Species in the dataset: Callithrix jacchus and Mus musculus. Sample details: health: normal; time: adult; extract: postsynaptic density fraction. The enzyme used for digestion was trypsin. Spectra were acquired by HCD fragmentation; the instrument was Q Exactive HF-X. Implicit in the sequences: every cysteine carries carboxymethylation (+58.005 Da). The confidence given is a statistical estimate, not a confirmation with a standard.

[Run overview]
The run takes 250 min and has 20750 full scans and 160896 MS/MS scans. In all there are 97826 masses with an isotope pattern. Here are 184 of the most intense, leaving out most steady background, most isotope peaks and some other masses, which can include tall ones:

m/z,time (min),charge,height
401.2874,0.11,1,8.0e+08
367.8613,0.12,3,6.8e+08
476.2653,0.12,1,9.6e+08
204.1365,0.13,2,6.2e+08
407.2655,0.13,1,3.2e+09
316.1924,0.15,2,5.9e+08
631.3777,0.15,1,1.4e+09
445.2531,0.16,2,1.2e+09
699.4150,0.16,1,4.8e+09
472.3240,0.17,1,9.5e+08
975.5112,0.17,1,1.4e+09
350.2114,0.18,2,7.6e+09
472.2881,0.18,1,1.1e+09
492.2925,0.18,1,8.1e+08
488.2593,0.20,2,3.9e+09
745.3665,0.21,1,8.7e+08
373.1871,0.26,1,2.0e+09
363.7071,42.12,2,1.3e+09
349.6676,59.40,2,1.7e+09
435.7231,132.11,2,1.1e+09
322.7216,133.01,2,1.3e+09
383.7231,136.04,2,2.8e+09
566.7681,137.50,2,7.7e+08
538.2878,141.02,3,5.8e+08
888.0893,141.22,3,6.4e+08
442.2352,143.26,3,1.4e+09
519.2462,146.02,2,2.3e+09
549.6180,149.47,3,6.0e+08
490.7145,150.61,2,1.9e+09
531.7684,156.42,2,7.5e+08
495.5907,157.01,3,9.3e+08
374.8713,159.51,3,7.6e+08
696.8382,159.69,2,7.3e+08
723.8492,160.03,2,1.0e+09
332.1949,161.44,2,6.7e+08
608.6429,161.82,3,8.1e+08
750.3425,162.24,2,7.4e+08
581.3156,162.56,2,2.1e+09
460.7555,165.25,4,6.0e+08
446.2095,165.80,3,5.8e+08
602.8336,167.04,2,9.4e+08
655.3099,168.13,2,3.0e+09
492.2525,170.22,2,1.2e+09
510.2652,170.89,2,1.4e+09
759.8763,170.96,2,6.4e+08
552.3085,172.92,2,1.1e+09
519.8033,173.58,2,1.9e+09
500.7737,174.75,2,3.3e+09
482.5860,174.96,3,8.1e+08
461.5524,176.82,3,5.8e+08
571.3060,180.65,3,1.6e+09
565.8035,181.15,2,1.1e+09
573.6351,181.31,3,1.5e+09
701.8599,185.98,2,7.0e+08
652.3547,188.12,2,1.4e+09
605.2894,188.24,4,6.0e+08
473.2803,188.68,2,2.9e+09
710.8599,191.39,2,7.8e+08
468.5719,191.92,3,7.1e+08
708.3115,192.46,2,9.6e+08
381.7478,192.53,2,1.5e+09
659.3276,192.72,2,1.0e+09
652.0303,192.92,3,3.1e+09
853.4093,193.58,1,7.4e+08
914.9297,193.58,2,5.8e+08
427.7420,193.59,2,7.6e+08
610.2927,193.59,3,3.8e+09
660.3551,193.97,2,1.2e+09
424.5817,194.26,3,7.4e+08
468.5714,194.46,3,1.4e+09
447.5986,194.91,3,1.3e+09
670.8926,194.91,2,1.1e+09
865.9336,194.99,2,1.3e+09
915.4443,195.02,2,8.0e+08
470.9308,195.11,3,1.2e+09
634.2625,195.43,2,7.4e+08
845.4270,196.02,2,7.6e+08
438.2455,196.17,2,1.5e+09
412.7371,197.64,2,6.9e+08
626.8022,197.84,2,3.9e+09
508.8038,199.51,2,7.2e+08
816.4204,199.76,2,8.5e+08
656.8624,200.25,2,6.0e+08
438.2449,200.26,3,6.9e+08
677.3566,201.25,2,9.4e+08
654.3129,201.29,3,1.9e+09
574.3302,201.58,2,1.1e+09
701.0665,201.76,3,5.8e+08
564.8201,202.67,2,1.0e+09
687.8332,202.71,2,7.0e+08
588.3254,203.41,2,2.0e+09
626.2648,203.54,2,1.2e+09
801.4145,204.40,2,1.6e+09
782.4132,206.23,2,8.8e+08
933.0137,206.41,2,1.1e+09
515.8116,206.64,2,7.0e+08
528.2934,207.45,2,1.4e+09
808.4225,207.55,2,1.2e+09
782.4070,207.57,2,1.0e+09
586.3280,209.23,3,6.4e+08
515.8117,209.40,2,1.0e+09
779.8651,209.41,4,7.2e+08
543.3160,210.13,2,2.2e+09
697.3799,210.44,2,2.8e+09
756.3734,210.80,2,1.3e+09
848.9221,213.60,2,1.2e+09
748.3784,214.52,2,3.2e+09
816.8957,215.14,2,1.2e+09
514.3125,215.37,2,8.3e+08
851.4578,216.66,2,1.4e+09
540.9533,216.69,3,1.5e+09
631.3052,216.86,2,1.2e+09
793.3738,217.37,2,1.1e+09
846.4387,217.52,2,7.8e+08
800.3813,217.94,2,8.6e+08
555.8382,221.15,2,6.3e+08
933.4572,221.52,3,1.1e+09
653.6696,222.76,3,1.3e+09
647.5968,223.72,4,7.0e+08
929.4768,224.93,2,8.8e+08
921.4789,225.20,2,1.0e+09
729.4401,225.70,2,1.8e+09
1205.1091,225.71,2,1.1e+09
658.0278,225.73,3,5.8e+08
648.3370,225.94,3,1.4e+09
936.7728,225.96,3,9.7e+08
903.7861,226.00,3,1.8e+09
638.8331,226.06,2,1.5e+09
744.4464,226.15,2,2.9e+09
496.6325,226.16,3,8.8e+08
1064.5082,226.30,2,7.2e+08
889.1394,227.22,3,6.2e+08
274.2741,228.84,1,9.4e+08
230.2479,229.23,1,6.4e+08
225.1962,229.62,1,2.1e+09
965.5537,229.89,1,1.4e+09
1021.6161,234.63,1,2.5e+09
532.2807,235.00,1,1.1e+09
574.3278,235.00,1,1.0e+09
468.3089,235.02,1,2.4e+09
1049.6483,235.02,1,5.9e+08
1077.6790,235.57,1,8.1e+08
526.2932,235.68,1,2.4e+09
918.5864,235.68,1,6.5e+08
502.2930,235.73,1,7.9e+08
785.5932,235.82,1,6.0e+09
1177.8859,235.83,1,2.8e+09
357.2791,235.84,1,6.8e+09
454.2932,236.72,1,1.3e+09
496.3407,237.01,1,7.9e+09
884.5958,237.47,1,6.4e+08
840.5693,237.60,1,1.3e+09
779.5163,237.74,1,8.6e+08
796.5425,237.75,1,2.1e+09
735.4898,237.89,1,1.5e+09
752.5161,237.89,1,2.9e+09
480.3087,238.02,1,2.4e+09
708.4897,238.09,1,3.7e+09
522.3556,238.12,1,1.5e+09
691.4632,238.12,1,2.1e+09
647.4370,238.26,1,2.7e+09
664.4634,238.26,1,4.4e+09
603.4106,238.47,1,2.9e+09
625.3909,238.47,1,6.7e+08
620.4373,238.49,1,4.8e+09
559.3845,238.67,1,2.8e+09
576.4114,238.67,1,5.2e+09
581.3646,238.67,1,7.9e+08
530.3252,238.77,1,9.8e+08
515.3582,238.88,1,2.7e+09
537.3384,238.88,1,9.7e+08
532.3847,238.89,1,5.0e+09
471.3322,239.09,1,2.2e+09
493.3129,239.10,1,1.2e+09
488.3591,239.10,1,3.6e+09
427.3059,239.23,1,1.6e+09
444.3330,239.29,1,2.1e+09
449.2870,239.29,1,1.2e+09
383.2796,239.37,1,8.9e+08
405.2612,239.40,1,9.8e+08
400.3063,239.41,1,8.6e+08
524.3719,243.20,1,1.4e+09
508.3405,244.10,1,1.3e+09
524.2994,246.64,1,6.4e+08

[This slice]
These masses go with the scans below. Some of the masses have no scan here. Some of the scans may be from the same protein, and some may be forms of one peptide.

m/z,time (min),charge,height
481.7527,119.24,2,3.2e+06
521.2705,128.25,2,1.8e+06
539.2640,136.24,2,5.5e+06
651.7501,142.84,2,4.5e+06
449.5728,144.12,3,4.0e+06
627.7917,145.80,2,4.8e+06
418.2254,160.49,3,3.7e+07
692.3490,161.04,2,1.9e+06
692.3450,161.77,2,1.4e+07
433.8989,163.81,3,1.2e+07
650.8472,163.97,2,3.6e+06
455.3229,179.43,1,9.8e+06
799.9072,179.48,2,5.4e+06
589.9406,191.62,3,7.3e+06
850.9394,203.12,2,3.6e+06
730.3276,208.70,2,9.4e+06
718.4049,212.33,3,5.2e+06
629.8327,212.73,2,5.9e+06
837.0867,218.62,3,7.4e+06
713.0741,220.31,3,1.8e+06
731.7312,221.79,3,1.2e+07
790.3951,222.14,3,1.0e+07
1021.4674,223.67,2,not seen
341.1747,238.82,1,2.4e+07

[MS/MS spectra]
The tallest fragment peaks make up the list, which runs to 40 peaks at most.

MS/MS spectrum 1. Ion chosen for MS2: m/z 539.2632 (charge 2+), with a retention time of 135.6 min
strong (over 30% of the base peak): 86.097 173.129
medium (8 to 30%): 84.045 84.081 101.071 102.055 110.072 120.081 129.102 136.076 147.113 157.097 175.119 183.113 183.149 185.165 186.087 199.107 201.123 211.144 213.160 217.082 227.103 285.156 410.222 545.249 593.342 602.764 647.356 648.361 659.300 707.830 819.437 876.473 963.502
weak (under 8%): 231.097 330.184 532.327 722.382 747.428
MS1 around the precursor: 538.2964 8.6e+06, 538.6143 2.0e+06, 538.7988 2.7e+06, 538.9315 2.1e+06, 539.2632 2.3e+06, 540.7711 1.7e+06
Fragment ions: 175.119 [y1 +R], 593.342 [y5], 722.382 [y6 +E], 819.437 [y7 +P], 410.222 [y7(2+)], 102.055 [a1], 231.097 [a2], 84.045 [immonium E-H2O], 120.081 [immonium F]
ID: EEPEFVTAR - very high, 99%
From: Protein turtle homolog B (IGSF9B, A0A2R8MJE3)

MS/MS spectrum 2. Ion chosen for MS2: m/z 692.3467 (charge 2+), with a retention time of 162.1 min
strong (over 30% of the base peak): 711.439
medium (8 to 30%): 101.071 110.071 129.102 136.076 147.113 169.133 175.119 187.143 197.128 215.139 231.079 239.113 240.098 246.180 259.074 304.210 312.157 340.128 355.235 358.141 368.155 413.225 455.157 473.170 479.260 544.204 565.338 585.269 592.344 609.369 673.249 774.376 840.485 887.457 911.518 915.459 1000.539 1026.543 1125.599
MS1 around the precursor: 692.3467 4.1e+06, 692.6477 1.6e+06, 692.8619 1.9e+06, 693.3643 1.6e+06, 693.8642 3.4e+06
Fragment ions: 147.113 [y1 +K], 246.180 [y2 +V], 711.439 [y7], 840.485 [y8 +E], 911.518 [y9 +A], 1026.543 [y10 +D], 259.074 [b2 +CP], 358.141 [b3 +V], 473.170 [b4 +D], 544.204 [b5 +A], 673.249 [b6 +E], 129.102 [y1-H2O], 340.128 [b3-H2O], 455.157 [b4-H2O], 231.079 [a2], 169.133 [int PV-CO], 197.128 [int PV], 312.157 [int PVD], 565.338 [int PPATVV]
ID: CPVDAEPPATVVK - very high, 99%
From: Protein turtle homolog B (IGSF9B, A0A2R8MJE3)

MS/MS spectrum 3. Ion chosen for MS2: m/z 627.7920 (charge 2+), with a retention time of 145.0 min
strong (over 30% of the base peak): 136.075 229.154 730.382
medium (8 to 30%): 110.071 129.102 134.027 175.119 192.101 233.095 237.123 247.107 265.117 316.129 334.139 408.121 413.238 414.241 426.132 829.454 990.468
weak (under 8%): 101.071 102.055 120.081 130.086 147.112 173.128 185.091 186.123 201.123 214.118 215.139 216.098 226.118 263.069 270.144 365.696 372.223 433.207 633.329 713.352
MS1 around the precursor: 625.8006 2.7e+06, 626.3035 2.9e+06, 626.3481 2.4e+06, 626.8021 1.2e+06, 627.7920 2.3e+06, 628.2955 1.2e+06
Fragment ions: 175.119 [y1 +R], 633.329 [y6], 730.382 [y7 +P], 365.696 [y7(2+)], 829.454 [y8 +V], 990.468 [y9 +C], 265.117 [b2 +YT], 426.132 [b3 +C], 414.241 [y4-H2O], 713.352 [y7-NH3], 247.107 [b2-H2O], 408.121 [b3-H2O], 237.123 [a2], 173.128 [int SL-CO], 185.091 [int PS], 201.123 [int SL], 263.069 [int TC], 136.075 [immonium Y]
ID: YTCVPSNSLGR - very high, 99%
From: Protein turtle homolog B (IGSF9B, A0A2R8MJE3)

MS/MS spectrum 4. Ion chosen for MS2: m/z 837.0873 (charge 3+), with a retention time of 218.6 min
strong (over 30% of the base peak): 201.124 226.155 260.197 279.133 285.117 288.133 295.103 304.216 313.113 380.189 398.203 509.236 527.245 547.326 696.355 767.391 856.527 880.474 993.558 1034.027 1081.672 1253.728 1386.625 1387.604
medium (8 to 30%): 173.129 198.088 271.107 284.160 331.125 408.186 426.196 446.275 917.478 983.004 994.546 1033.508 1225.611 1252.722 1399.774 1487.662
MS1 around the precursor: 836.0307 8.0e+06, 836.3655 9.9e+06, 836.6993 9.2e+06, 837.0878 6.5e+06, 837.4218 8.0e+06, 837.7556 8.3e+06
Fragment ions: 260.197 [y2 +LK], 446.275 [y3 +W], 547.326 [y4 +T], 856.527 [y7 +PIV], 1081.672 [y9 +PK], 1252.722 [y11 +GN], 917.478 [y16(2+)], 983.004 [y17(2+) +M], 1033.508 [y18(2+) +T], 331.125 [b4], 313.113 [b4-H2O], 426.196 [b5-H2O], 527.245 [b6-H2O], 1253.728 [y11 M+1]
ID: EGGSITMTCTAFGNPKPIVTWLK - high, 90%
From: Protein turtle homolog B (IGSF9B, A0A2R8MJE3)

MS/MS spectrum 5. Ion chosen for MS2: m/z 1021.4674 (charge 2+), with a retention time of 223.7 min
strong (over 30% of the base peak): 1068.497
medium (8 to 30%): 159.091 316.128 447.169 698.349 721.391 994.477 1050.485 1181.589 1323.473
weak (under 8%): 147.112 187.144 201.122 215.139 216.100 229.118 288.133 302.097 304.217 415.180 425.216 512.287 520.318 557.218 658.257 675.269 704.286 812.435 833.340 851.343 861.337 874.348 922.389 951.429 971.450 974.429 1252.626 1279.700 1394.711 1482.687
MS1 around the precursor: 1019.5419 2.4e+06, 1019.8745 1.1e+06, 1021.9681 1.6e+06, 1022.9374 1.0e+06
Fragment ions: 147.112 [y1 +K], 512.287 [y4 +FFA], 698.349 [y6 +GE], 971.450 [y9 +GTD], 1068.497 [y10 +P], 1181.589 [y11 +I], 1252.626 [y12 +A], 1482.687 [y14 +DD], 316.128 [b2 +WE], 447.169 [b3 +M], 675.269 [b5 +LD], 861.337 [b7 +DA], 974.429 [b8 +I], 201.122 [y2-NH3], 1050.485 [y10-H2O], 288.133 [a2], 229.118 [int LD], 302.097 [int DDA], 415.180 [int LDDA], 557.218 [int PGTDGE], 159.091 [immonium W]
ID: WEMLDDAIPGTDGEFFAK - very high, 99%
From: Protein turtle homolog B (IGSF9B, A0A2R8MJE3)

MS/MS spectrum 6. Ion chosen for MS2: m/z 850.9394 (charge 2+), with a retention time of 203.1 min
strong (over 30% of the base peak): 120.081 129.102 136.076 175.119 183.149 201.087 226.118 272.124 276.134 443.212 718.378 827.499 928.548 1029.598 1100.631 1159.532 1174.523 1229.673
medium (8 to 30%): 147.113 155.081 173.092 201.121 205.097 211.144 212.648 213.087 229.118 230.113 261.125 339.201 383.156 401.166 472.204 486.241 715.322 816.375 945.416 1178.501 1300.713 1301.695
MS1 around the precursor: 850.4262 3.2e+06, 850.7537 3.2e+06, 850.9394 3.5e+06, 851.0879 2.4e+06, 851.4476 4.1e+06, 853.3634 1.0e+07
Fragment ions: 175.119 [y1 +R], 827.499 [y7], 928.548 [y8 +T], 1029.598 [y9 +T], 1100.631 [y10 +A], 1229.673 [y11 +E], 1300.713 [y12 +A], 201.087 [b2 +AE], 272.124 [b3 +A], 401.166 [b4 +E], 472.204 [b5 +A], 383.156 [b4-H2O], 173.092 [a2], 183.149 [int PI-CO], 211.144 [int PI]
ID: AEAEAEATTPIELISR - very high, 99%
From: Protein turtle homolog B (IGSF9B, A0A2R8MJE3)

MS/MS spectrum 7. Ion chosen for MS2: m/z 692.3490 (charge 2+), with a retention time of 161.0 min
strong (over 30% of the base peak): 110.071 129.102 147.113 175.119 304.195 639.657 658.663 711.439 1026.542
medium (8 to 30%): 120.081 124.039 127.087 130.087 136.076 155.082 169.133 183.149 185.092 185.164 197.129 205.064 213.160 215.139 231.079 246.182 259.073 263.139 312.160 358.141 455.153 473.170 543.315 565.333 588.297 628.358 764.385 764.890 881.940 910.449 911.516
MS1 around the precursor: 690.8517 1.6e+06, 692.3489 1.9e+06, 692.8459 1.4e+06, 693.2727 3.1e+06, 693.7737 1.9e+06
The same precursor as scan 2. Recurring here: scan 2's b2, b3, b4, y1, y2, y7, y9 and y10.
Fragment ions: 147.113 [y1 +K], 246.182 [y2 +V], 711.439 [y7], 911.516 [y9 +AE], 1026.542 [y10 +D], 259.073 [b2 +CP], 358.141 [b3 +V], 473.170 [b4 +D], 129.102 [y1-H2O], 130.087 [y1-NH3], 455.153 [b4-H2O], 231.079 [a2], 565.333 [int PPATVV]
ID: CPVDAEPPATVVK - high, 90%
From: Protein turtle homolog B (IGSF9B, A0A2R8MJE3)

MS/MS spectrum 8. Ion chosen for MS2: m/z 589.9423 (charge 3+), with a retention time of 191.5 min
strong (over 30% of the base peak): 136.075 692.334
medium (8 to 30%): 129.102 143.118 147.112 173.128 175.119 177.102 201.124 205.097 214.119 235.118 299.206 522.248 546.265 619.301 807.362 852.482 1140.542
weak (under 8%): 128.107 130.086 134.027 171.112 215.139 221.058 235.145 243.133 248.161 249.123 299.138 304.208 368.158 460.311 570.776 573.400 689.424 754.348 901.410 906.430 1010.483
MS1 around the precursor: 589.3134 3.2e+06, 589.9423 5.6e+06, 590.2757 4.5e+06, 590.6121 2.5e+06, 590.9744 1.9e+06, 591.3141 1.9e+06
Fragment ions: 175.119 [y1 +R], 692.334 [y6], 807.362 [y7 +D], 906.430 [y8 +V], 522.248 [y9(2+) +H], 1140.542 [y10 +P], 570.776 [y10(2+)], 619.301 [y11(2+) +P], 205.097 [b2 +FG], 368.158 [b3 +Y], 177.102 [a2], 235.118 [int PH], 546.265 [int PPHVD], 136.075 [immonium Y]
ID: FGYYPPHVDPEYAGR - very high, 99%
From: Protein turtle homolog B (IGSF9B, A0A2R8MJE3)

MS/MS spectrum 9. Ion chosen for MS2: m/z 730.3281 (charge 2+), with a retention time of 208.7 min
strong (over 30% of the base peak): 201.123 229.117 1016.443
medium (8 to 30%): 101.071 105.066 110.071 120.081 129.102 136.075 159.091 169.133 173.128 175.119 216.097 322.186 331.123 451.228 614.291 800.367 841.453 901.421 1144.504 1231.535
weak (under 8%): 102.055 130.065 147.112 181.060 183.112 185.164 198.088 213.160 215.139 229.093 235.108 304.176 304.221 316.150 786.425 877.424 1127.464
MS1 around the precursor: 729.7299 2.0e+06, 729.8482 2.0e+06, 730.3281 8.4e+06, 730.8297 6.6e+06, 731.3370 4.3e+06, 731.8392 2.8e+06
Fragment ions: 175.119 [y1 +R], 322.186 [y2 +F], 451.228 [y3 +E], 614.291 [y4 +Y], 800.367 [y5 +W], 901.421 [y6 +T], 1016.443 [y7 +D], 1144.504 [y8 +Q], 1231.535 [y9 +S], 229.117 [b2 +DL], 316.150 [b3 +S], 304.176 [y2-H2O], 201.123 [a2], 198.088 [int SQ-H2O], 216.097 [int SQ], 331.123 [int SQD], 101.071 [immonium Q], 102.055 [immonium E], 120.081 [immonium F], 136.075 [immonium Y], 159.091 [immonium W]
ID: DLSQDTWYEFR - very high, 99%
From: Protein turtle homolog B (IGSF9B, A0A2R8MJE3)

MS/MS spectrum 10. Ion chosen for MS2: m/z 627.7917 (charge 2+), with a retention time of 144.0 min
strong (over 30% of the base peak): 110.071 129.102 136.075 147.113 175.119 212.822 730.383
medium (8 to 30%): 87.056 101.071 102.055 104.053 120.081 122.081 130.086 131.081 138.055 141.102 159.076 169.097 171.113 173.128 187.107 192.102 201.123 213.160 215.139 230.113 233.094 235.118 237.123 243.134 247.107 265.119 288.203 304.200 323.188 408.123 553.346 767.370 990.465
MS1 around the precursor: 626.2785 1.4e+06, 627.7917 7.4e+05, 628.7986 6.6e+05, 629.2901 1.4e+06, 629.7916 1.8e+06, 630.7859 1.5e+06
Same precursor as scan 3. Recurring here: scan 3's b2, y1, y7 and y9.
Fragment ions: 175.119 [y1 +R], 730.383 [y7], 990.465 [y9 +CV], 265.119 [b2 +YT], 247.107 [b2-H2O], 408.123 [b3-H2O], 237.123 [a2], 87.056 [immonium N], 136.075 [immonium Y]
ID: YTCVPSNSLGR - high, 90%
From: Protein turtle homolog B (IGSF9B, A0A2R8MJE3)

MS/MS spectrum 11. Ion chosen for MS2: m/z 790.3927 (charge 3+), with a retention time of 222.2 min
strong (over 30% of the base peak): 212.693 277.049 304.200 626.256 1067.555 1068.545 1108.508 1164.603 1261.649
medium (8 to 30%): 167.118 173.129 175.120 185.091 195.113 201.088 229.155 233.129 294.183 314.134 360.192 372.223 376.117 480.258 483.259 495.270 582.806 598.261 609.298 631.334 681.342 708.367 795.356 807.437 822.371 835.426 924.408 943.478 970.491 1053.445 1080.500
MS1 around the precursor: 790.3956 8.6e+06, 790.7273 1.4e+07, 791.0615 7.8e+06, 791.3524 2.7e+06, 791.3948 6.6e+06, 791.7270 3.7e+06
Fragment ions: 294.183 [y2 +FK], 480.258 [y3 +W], 609.298 [y4 +E], 708.367 [y5 +V], 807.437 [y6 +V], 970.491 [y7 +Y], 1067.555 [y8 +P], 1164.603 [y9 +P], 582.806 [y9(2+)], 1261.649 [y10 +P], 631.334 [y10(2+)], 277.049 [b2 +CD], 376.117 [b3 +V], 626.256 [b5 +IH], 822.371 [b7 +PV], 1108.508 [b10 +TGQ], 598.261 [a5], 167.118 [int PP-CO], 195.113 [int PP], 360.192 [int PYV]
ID: CDVIHPVTGQPPPYVVEWFK - very high, 99%
From: Protein turtle homolog B (IGSF9B, A0A2R8MJE3)

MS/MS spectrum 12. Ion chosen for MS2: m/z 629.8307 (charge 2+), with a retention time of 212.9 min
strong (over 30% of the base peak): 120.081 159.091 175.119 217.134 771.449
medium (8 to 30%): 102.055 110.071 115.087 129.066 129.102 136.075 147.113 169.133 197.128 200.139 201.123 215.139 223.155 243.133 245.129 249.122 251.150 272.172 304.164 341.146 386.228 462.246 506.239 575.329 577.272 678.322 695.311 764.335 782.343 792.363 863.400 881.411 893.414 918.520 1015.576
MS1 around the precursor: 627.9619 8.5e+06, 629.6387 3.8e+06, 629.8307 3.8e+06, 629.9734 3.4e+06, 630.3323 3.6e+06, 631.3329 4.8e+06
Fragment ions: 175.119 [y1 +R], 462.246 [y3 +TW], 575.329 [y4 +I], 771.449 [y6 +PV], 386.228 [y6(2+)], 918.520 [y7 +F], 1015.576 [y8 +P], 129.066 [b2 +AG], 341.146 [b4 +DP], 169.133 [int PV-CO], 197.128 [int PV], 215.139 [int IT], 217.134 [int PF-CO], 245.129 [int PF], 120.081 [immonium F], 159.091 [immonium W]
ID: AGDPFPVITWR - very high, 99%
From: Protein turtle homolog B (IGSF9B, A0A2R8MJE3)

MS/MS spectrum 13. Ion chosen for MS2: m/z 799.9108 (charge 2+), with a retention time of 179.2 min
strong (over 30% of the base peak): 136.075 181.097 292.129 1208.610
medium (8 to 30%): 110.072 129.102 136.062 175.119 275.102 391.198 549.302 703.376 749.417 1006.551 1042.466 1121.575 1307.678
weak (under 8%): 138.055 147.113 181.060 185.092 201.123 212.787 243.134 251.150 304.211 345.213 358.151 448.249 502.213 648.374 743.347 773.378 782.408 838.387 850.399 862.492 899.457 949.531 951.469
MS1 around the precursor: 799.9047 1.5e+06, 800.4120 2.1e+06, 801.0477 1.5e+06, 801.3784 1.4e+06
Fragment ions: 175.119 [y1 +R], 448.249 [y4 +SVS], 549.302 [y5 +T], 648.374 [y6 +V], 749.417 [y7 +T], 862.492 [y8 +L], 949.531 [y9 +S], 1006.551 [y10 +G], 1121.575 [y11 +D], 1208.610 [y12 +S], 1307.678 [y13 +V], 292.129 [b2 +YQ], 391.198 [b3 +V], 850.399 [b8], 275.102 [b2-NH3], 201.123 [int SL], 136.075 [immonium Y]
ID: YQVSDGSLTVTSVSR - high, 90%
From: Protein turtle homolog B (IGSF9B, A0A2R8MJE3)

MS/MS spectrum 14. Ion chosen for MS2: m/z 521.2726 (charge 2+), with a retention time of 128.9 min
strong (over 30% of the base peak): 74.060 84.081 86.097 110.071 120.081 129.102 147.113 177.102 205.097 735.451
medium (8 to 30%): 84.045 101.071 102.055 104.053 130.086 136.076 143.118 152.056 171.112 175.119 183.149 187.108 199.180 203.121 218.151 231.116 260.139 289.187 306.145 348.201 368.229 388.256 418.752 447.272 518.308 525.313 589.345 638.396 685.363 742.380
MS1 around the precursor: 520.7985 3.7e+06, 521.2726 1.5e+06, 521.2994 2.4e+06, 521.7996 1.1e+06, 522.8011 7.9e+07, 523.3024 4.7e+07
Fragment ions: 175.119 [y1 +R], 685.363 [y7], 742.380 [y8 +G], 171.112 [b2 +GL], 143.118 [a2], 84.045 [immonium E-H2O], 86.097 [immonium L/I], 102.055 [immonium E]
ID: GLEGPGGLEGR - high, 90%
From: Protein turtle homolog B (IGSF9B, A0A2R8MJE3)

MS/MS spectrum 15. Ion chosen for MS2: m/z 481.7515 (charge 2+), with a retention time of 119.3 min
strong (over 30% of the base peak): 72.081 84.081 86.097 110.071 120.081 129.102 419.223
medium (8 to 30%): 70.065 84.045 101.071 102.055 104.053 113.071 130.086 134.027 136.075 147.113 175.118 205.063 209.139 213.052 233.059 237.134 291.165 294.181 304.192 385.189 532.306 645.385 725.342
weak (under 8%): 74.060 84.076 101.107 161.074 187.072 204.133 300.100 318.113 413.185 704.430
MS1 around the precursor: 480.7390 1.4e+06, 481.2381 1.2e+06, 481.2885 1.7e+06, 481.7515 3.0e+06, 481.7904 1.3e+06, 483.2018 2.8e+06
Fragment ions: 147.113 [y1 +K], 204.133 [y2 +G], 291.165 [y3 +S], 419.223 [y5 +GA], 532.306 [y6 +L], 645.385 [y7 +L], 187.072 [b2 +EG], 318.113 [b3 +M], 129.102 [y1-H2O], 130.086 [y1-NH3], 300.100 [b3-H2O], 413.185 [b4-H2O], 102.055 [a1], 84.045 [immonium E-H2O], 84.081 [immonium K-NH3], 86.097 [immonium L/I], 101.107 [immonium K], 104.053 [immonium M]
ID: EGMLLGASGK - very high, 99%
From: Protein turtle homolog B (IGSF9B, A0A2R8MJE3)

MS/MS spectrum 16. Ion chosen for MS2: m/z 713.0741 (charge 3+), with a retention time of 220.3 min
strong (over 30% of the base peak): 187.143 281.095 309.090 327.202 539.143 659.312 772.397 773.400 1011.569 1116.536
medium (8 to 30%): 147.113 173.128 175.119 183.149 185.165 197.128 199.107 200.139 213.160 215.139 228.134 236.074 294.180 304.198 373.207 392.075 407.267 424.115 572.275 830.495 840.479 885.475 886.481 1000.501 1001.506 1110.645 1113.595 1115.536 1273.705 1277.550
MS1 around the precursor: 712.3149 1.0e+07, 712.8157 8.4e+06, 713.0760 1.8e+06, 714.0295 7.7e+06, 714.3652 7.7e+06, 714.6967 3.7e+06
Fragment ions: 175.119 [y1 +R], 1011.569 [y9], 1110.645 [y10 +V], 1273.705 [y11 +Y], 840.479 [y15(2+)], 213.160 [b2 +VL], 327.202 [b3 +N], 185.165 [a2]
ID: VLNMPPVIYVPVGIHGYIR - high, 90%
From: Protein turtle homolog B (IGSF9B, A0A2R8MJE3)
Likely interfering peptide: FCDDILSSYFR (2+, m/z 712.32): 309.090 [b2], 424.115 [b3], 539.143 [b4], 659.312 [y5], 772.397 [y6], 1115.536 [y9]

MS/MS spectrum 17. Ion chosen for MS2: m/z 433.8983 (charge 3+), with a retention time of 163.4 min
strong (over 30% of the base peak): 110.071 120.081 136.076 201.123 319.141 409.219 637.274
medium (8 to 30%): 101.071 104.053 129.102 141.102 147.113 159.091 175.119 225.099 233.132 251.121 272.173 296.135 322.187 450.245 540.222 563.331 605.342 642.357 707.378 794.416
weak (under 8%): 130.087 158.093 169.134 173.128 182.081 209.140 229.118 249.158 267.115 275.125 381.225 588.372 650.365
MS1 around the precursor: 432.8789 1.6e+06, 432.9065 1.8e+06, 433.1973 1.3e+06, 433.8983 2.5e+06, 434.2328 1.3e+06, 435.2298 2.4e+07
Fragment ions: 175.119 [y1 +R], 322.187 [y2 +F], 450.245 [y3 +Q], 563.331 [y4 +L], 650.365 [y5 +S], 707.378 [y6 +G], 794.416 [y7 +S], 225.099 [b2 +HS], 296.135 [b3 +A], 409.219 [b4 +L], 158.093 [y1-NH3], 381.225 [a4], 173.128 [int SL-CO], 201.123 [int SL], 101.071 [immonium Q], 110.071 [immonium H], 120.081 [immonium F]
ID: HSALPSGSLQFR - very high, 99%
From: Protein turtle homolog B (IGSF9B, A0A2R8MJE3)

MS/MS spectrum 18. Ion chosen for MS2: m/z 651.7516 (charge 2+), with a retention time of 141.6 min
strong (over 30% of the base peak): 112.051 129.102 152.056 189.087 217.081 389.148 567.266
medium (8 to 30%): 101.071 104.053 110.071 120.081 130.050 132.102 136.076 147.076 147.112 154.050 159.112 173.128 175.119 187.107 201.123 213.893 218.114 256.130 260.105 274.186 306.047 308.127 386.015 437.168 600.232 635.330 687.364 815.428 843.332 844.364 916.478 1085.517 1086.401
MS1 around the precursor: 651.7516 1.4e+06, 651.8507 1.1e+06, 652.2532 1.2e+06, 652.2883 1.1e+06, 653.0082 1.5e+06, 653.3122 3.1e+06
Fragment ions: 147.112 [y1 +K], 308.127 [y2 +C], 437.168 [y3 +E], 600.232 [y4 +Y], 843.332 [y6 +GW], 217.081 [b2 +SE], 129.102 [y1-H2O], 189.087 [a2], 101.071 [immonium Q], 136.076 [immonium Y]
ID: SEDQGWYECK - very high, 99%
From: Protein turtle homolog B (IGSF9B, A0A2R8MJE3)

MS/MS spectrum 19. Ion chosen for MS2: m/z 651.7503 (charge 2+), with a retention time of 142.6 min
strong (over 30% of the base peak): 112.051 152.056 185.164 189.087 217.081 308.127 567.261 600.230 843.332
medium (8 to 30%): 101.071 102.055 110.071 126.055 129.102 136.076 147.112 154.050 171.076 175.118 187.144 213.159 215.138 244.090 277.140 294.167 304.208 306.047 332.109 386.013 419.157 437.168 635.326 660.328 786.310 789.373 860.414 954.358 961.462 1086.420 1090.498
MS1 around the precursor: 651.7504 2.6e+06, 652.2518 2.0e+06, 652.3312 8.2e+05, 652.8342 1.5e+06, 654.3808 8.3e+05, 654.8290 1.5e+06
Same precursor as scan 18. Recurring here: that scan's b2, y1, y2, y3, y4 and y6.
Fragment ions: 147.112 [y1 +K], 308.127 [y2 +C], 437.168 [y3 +E], 600.230 [y4 +Y], 786.310 [y5 +W], 843.332 [y6 +G], 1086.420 [y8 +DQ], 217.081 [b2 +SE], 332.109 [b3 +D], 129.102 [y1-H2O], 419.157 [y3-H2O], 954.358 [y7-NH3], 189.087 [a2], 101.071 [immonium Q], 102.055 [immonium E], 136.076 [immonium Y]
ID: SEDQGWYECK - very high, 99%
From: Protein turtle homolog B (IGSF9B, A0A2R8MJE3)

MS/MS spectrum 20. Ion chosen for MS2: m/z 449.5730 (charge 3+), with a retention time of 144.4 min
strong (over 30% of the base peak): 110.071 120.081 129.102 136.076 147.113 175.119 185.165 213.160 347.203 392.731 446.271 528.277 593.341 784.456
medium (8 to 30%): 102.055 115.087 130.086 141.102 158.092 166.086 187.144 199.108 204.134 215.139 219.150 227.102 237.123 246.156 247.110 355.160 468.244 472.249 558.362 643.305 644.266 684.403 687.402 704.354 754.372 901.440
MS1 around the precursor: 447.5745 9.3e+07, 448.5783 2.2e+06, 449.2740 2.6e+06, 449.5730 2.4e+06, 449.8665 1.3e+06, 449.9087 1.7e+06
Fragment ions: 175.119 [y1 +R], 246.156 [y2 +A], 347.203 [y3 +T], 446.271 [y4 +V], 593.341 [y5 +F], 528.277 [b4], 754.372 [b6 +PE], 901.440 [b7 +F], 158.092 [y1-NH3], 102.055 [immonium E], 120.081 [immonium F]
ID: LREEPEFVTAR - very high, 99%
From: Protein turtle homolog B (IGSF9B, A0A2R8MJE3)

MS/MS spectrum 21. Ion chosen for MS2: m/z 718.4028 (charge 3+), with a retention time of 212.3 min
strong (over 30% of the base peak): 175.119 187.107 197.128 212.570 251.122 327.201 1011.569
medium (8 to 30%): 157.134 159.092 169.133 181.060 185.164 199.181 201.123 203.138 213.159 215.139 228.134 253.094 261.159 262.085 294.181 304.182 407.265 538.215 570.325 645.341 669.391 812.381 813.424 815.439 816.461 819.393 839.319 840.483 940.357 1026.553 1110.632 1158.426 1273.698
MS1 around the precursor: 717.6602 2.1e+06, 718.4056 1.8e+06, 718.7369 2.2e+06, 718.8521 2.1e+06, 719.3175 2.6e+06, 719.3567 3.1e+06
Compared with scan 16, this peptide measures about 15.99 Da heavier. Shared peaks include that scan's b2, b3, y1, y9, y10, y11 and y15(2+).
Fragment ions: 175.119 [y1 +R], 645.341 [y5], 815.439 [y7 +GI], 1011.569 [y9 +PV], 1110.632 [y10 +V], 1273.698 [y11 +Y], 840.483 [y15(2+)], 213.159 [b2 +VL], 327.201 [b3 +N], 185.164 [a2], 294.181 [int PPV], 407.265 [int PPVI], 570.325 [int PPVIY], 669.391 [int PPVIYV]
ID: VLNM[+15.9949]PPVIYVPVGIHGYIR - very high, 99%
From: Protein turtle homolog B (IGSF9B, A0A2R8MJE3)

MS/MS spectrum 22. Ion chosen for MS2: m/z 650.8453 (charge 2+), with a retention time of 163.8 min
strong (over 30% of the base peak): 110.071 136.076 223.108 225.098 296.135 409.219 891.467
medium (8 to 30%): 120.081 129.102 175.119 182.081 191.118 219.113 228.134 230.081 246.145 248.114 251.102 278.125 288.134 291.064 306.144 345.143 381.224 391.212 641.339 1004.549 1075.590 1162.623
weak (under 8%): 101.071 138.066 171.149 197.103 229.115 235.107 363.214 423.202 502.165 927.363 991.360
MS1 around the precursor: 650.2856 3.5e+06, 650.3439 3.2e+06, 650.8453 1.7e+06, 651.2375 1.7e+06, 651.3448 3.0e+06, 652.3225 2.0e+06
Fragment ions: 175.119 [y1 +R], 891.467 [y8], 1004.549 [y9 +L], 1075.590 [y10 +A], 1162.623 [y11 +S], 225.098 [b2 +HS], 296.135 [b3 +A], 409.219 [b4 +L], 278.125 [b3-H2O], 391.212 [b4-H2O], 197.103 [a2], 381.224 [a4], 641.339 [parent-H2O(2+)], 101.071 [immonium Q], 110.071 [immonium H], 120.081 [immonium F]
ID: HSALPSGSLQFR via the M+1 peak - high, 90%
From: Protein turtle homolog B (IGSF9B, A0A2R8MJE3)

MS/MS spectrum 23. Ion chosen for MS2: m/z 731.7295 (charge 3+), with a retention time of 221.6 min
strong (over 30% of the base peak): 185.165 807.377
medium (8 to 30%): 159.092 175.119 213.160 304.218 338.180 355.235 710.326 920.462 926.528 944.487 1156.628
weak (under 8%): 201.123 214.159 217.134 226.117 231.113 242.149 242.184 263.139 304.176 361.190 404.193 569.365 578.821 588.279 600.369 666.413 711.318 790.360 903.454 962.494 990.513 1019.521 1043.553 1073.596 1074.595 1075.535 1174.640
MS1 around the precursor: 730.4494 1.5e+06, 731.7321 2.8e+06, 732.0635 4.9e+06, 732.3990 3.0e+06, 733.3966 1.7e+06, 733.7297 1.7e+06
Fragment ions: 175.119 [y1 +R], 338.180 [y2 +Y], 710.326 [y5 +GWE], 807.377 [y6 +P], 404.193 [y6(2+)], 920.462 [y7 +L], 1019.521 [y8 +V], 213.160 [b2 +LV], 569.365 [b5 +LKD], 666.413 [b6 +P], 926.528 [b8 +PY], 1073.596 [b9 +F], 1174.640 [b10 +T], 790.360 [y6-NH3], 1156.628 [b10-H2O], 578.821 [b10-H2O(2+)], 185.165 [a2], 201.123 [int TV], 242.184 [int LK], 159.092 [immonium W], 1074.595 [b9 M+1]
ID: LVLKDPPYFTVLPGWEYR - very high, 99%
From: Protein turtle homolog B (IGSF9B, A0A2R8MJE3)

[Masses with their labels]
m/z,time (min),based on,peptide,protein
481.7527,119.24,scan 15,EGMLLGASGK,IGSF9B
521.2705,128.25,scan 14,GLEGPGGLEGR,IGSF9B
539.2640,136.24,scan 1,EEPEFVTAR,IGSF9B
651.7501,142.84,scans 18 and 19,SEDQGWYECK,IGSF9B
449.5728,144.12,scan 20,LREEPEFVTAR,IGSF9B
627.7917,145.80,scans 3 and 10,YTCVPSNSLGR,IGSF9B
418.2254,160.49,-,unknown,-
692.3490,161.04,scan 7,CPVDAEPPATVVK,IGSF9B
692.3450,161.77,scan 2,CPVDAEPPATVVK,IGSF9B
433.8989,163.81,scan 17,HSALPSGSLQFR,IGSF9B
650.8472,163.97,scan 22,HSALPSGSLQFR via the M+1 peak,IGSF9B
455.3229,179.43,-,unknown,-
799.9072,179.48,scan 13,YQVSDGSLTVTSVSR,IGSF9B
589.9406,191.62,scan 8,FGYYPPHVDPEYAGR,IGSF9B
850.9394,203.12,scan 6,AEAEAEATTPIELISR,IGSF9B
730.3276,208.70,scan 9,DLSQDTWYEFR,IGSF9B
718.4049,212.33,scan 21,VLNM[+15.9949]PPVIYVPVGIHGYIR,IGSF9B
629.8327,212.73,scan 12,AGDPFPVITWR,IGSF9B
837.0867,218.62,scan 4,EGGSITMTCTAFGNPKPIVTWLK,IGSF9B
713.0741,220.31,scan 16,VLNMPPVIYVPVGIHGYIR,IGSF9B
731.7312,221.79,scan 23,LVLKDPPYFTVLPGWEYR,IGSF9B
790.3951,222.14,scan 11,CDVIHPVTGQPPPYVVEWFK,IGSF9B
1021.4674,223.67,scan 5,WEMLDDAIPGTDGEFFAK,IGSF9B
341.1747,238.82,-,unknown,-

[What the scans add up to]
- Scans 1, 2, 3, 4, 5, 6, 7, 8, 9, 10, 11, 12, 13, 14, 15, 16, 17, 18, 19, 20, 21, 22 and 23: 18 peptides of Protein turtle homolog B (IGSF9B, A0A2R8MJE3). These scans cover residues 115-125, 134-153, 164-178, 194-203, 242-289, 390-400, 416-447, 503-520, 534-544, 554-565, 746-774, 926-941 and 1025-1035 of its 1526 residues.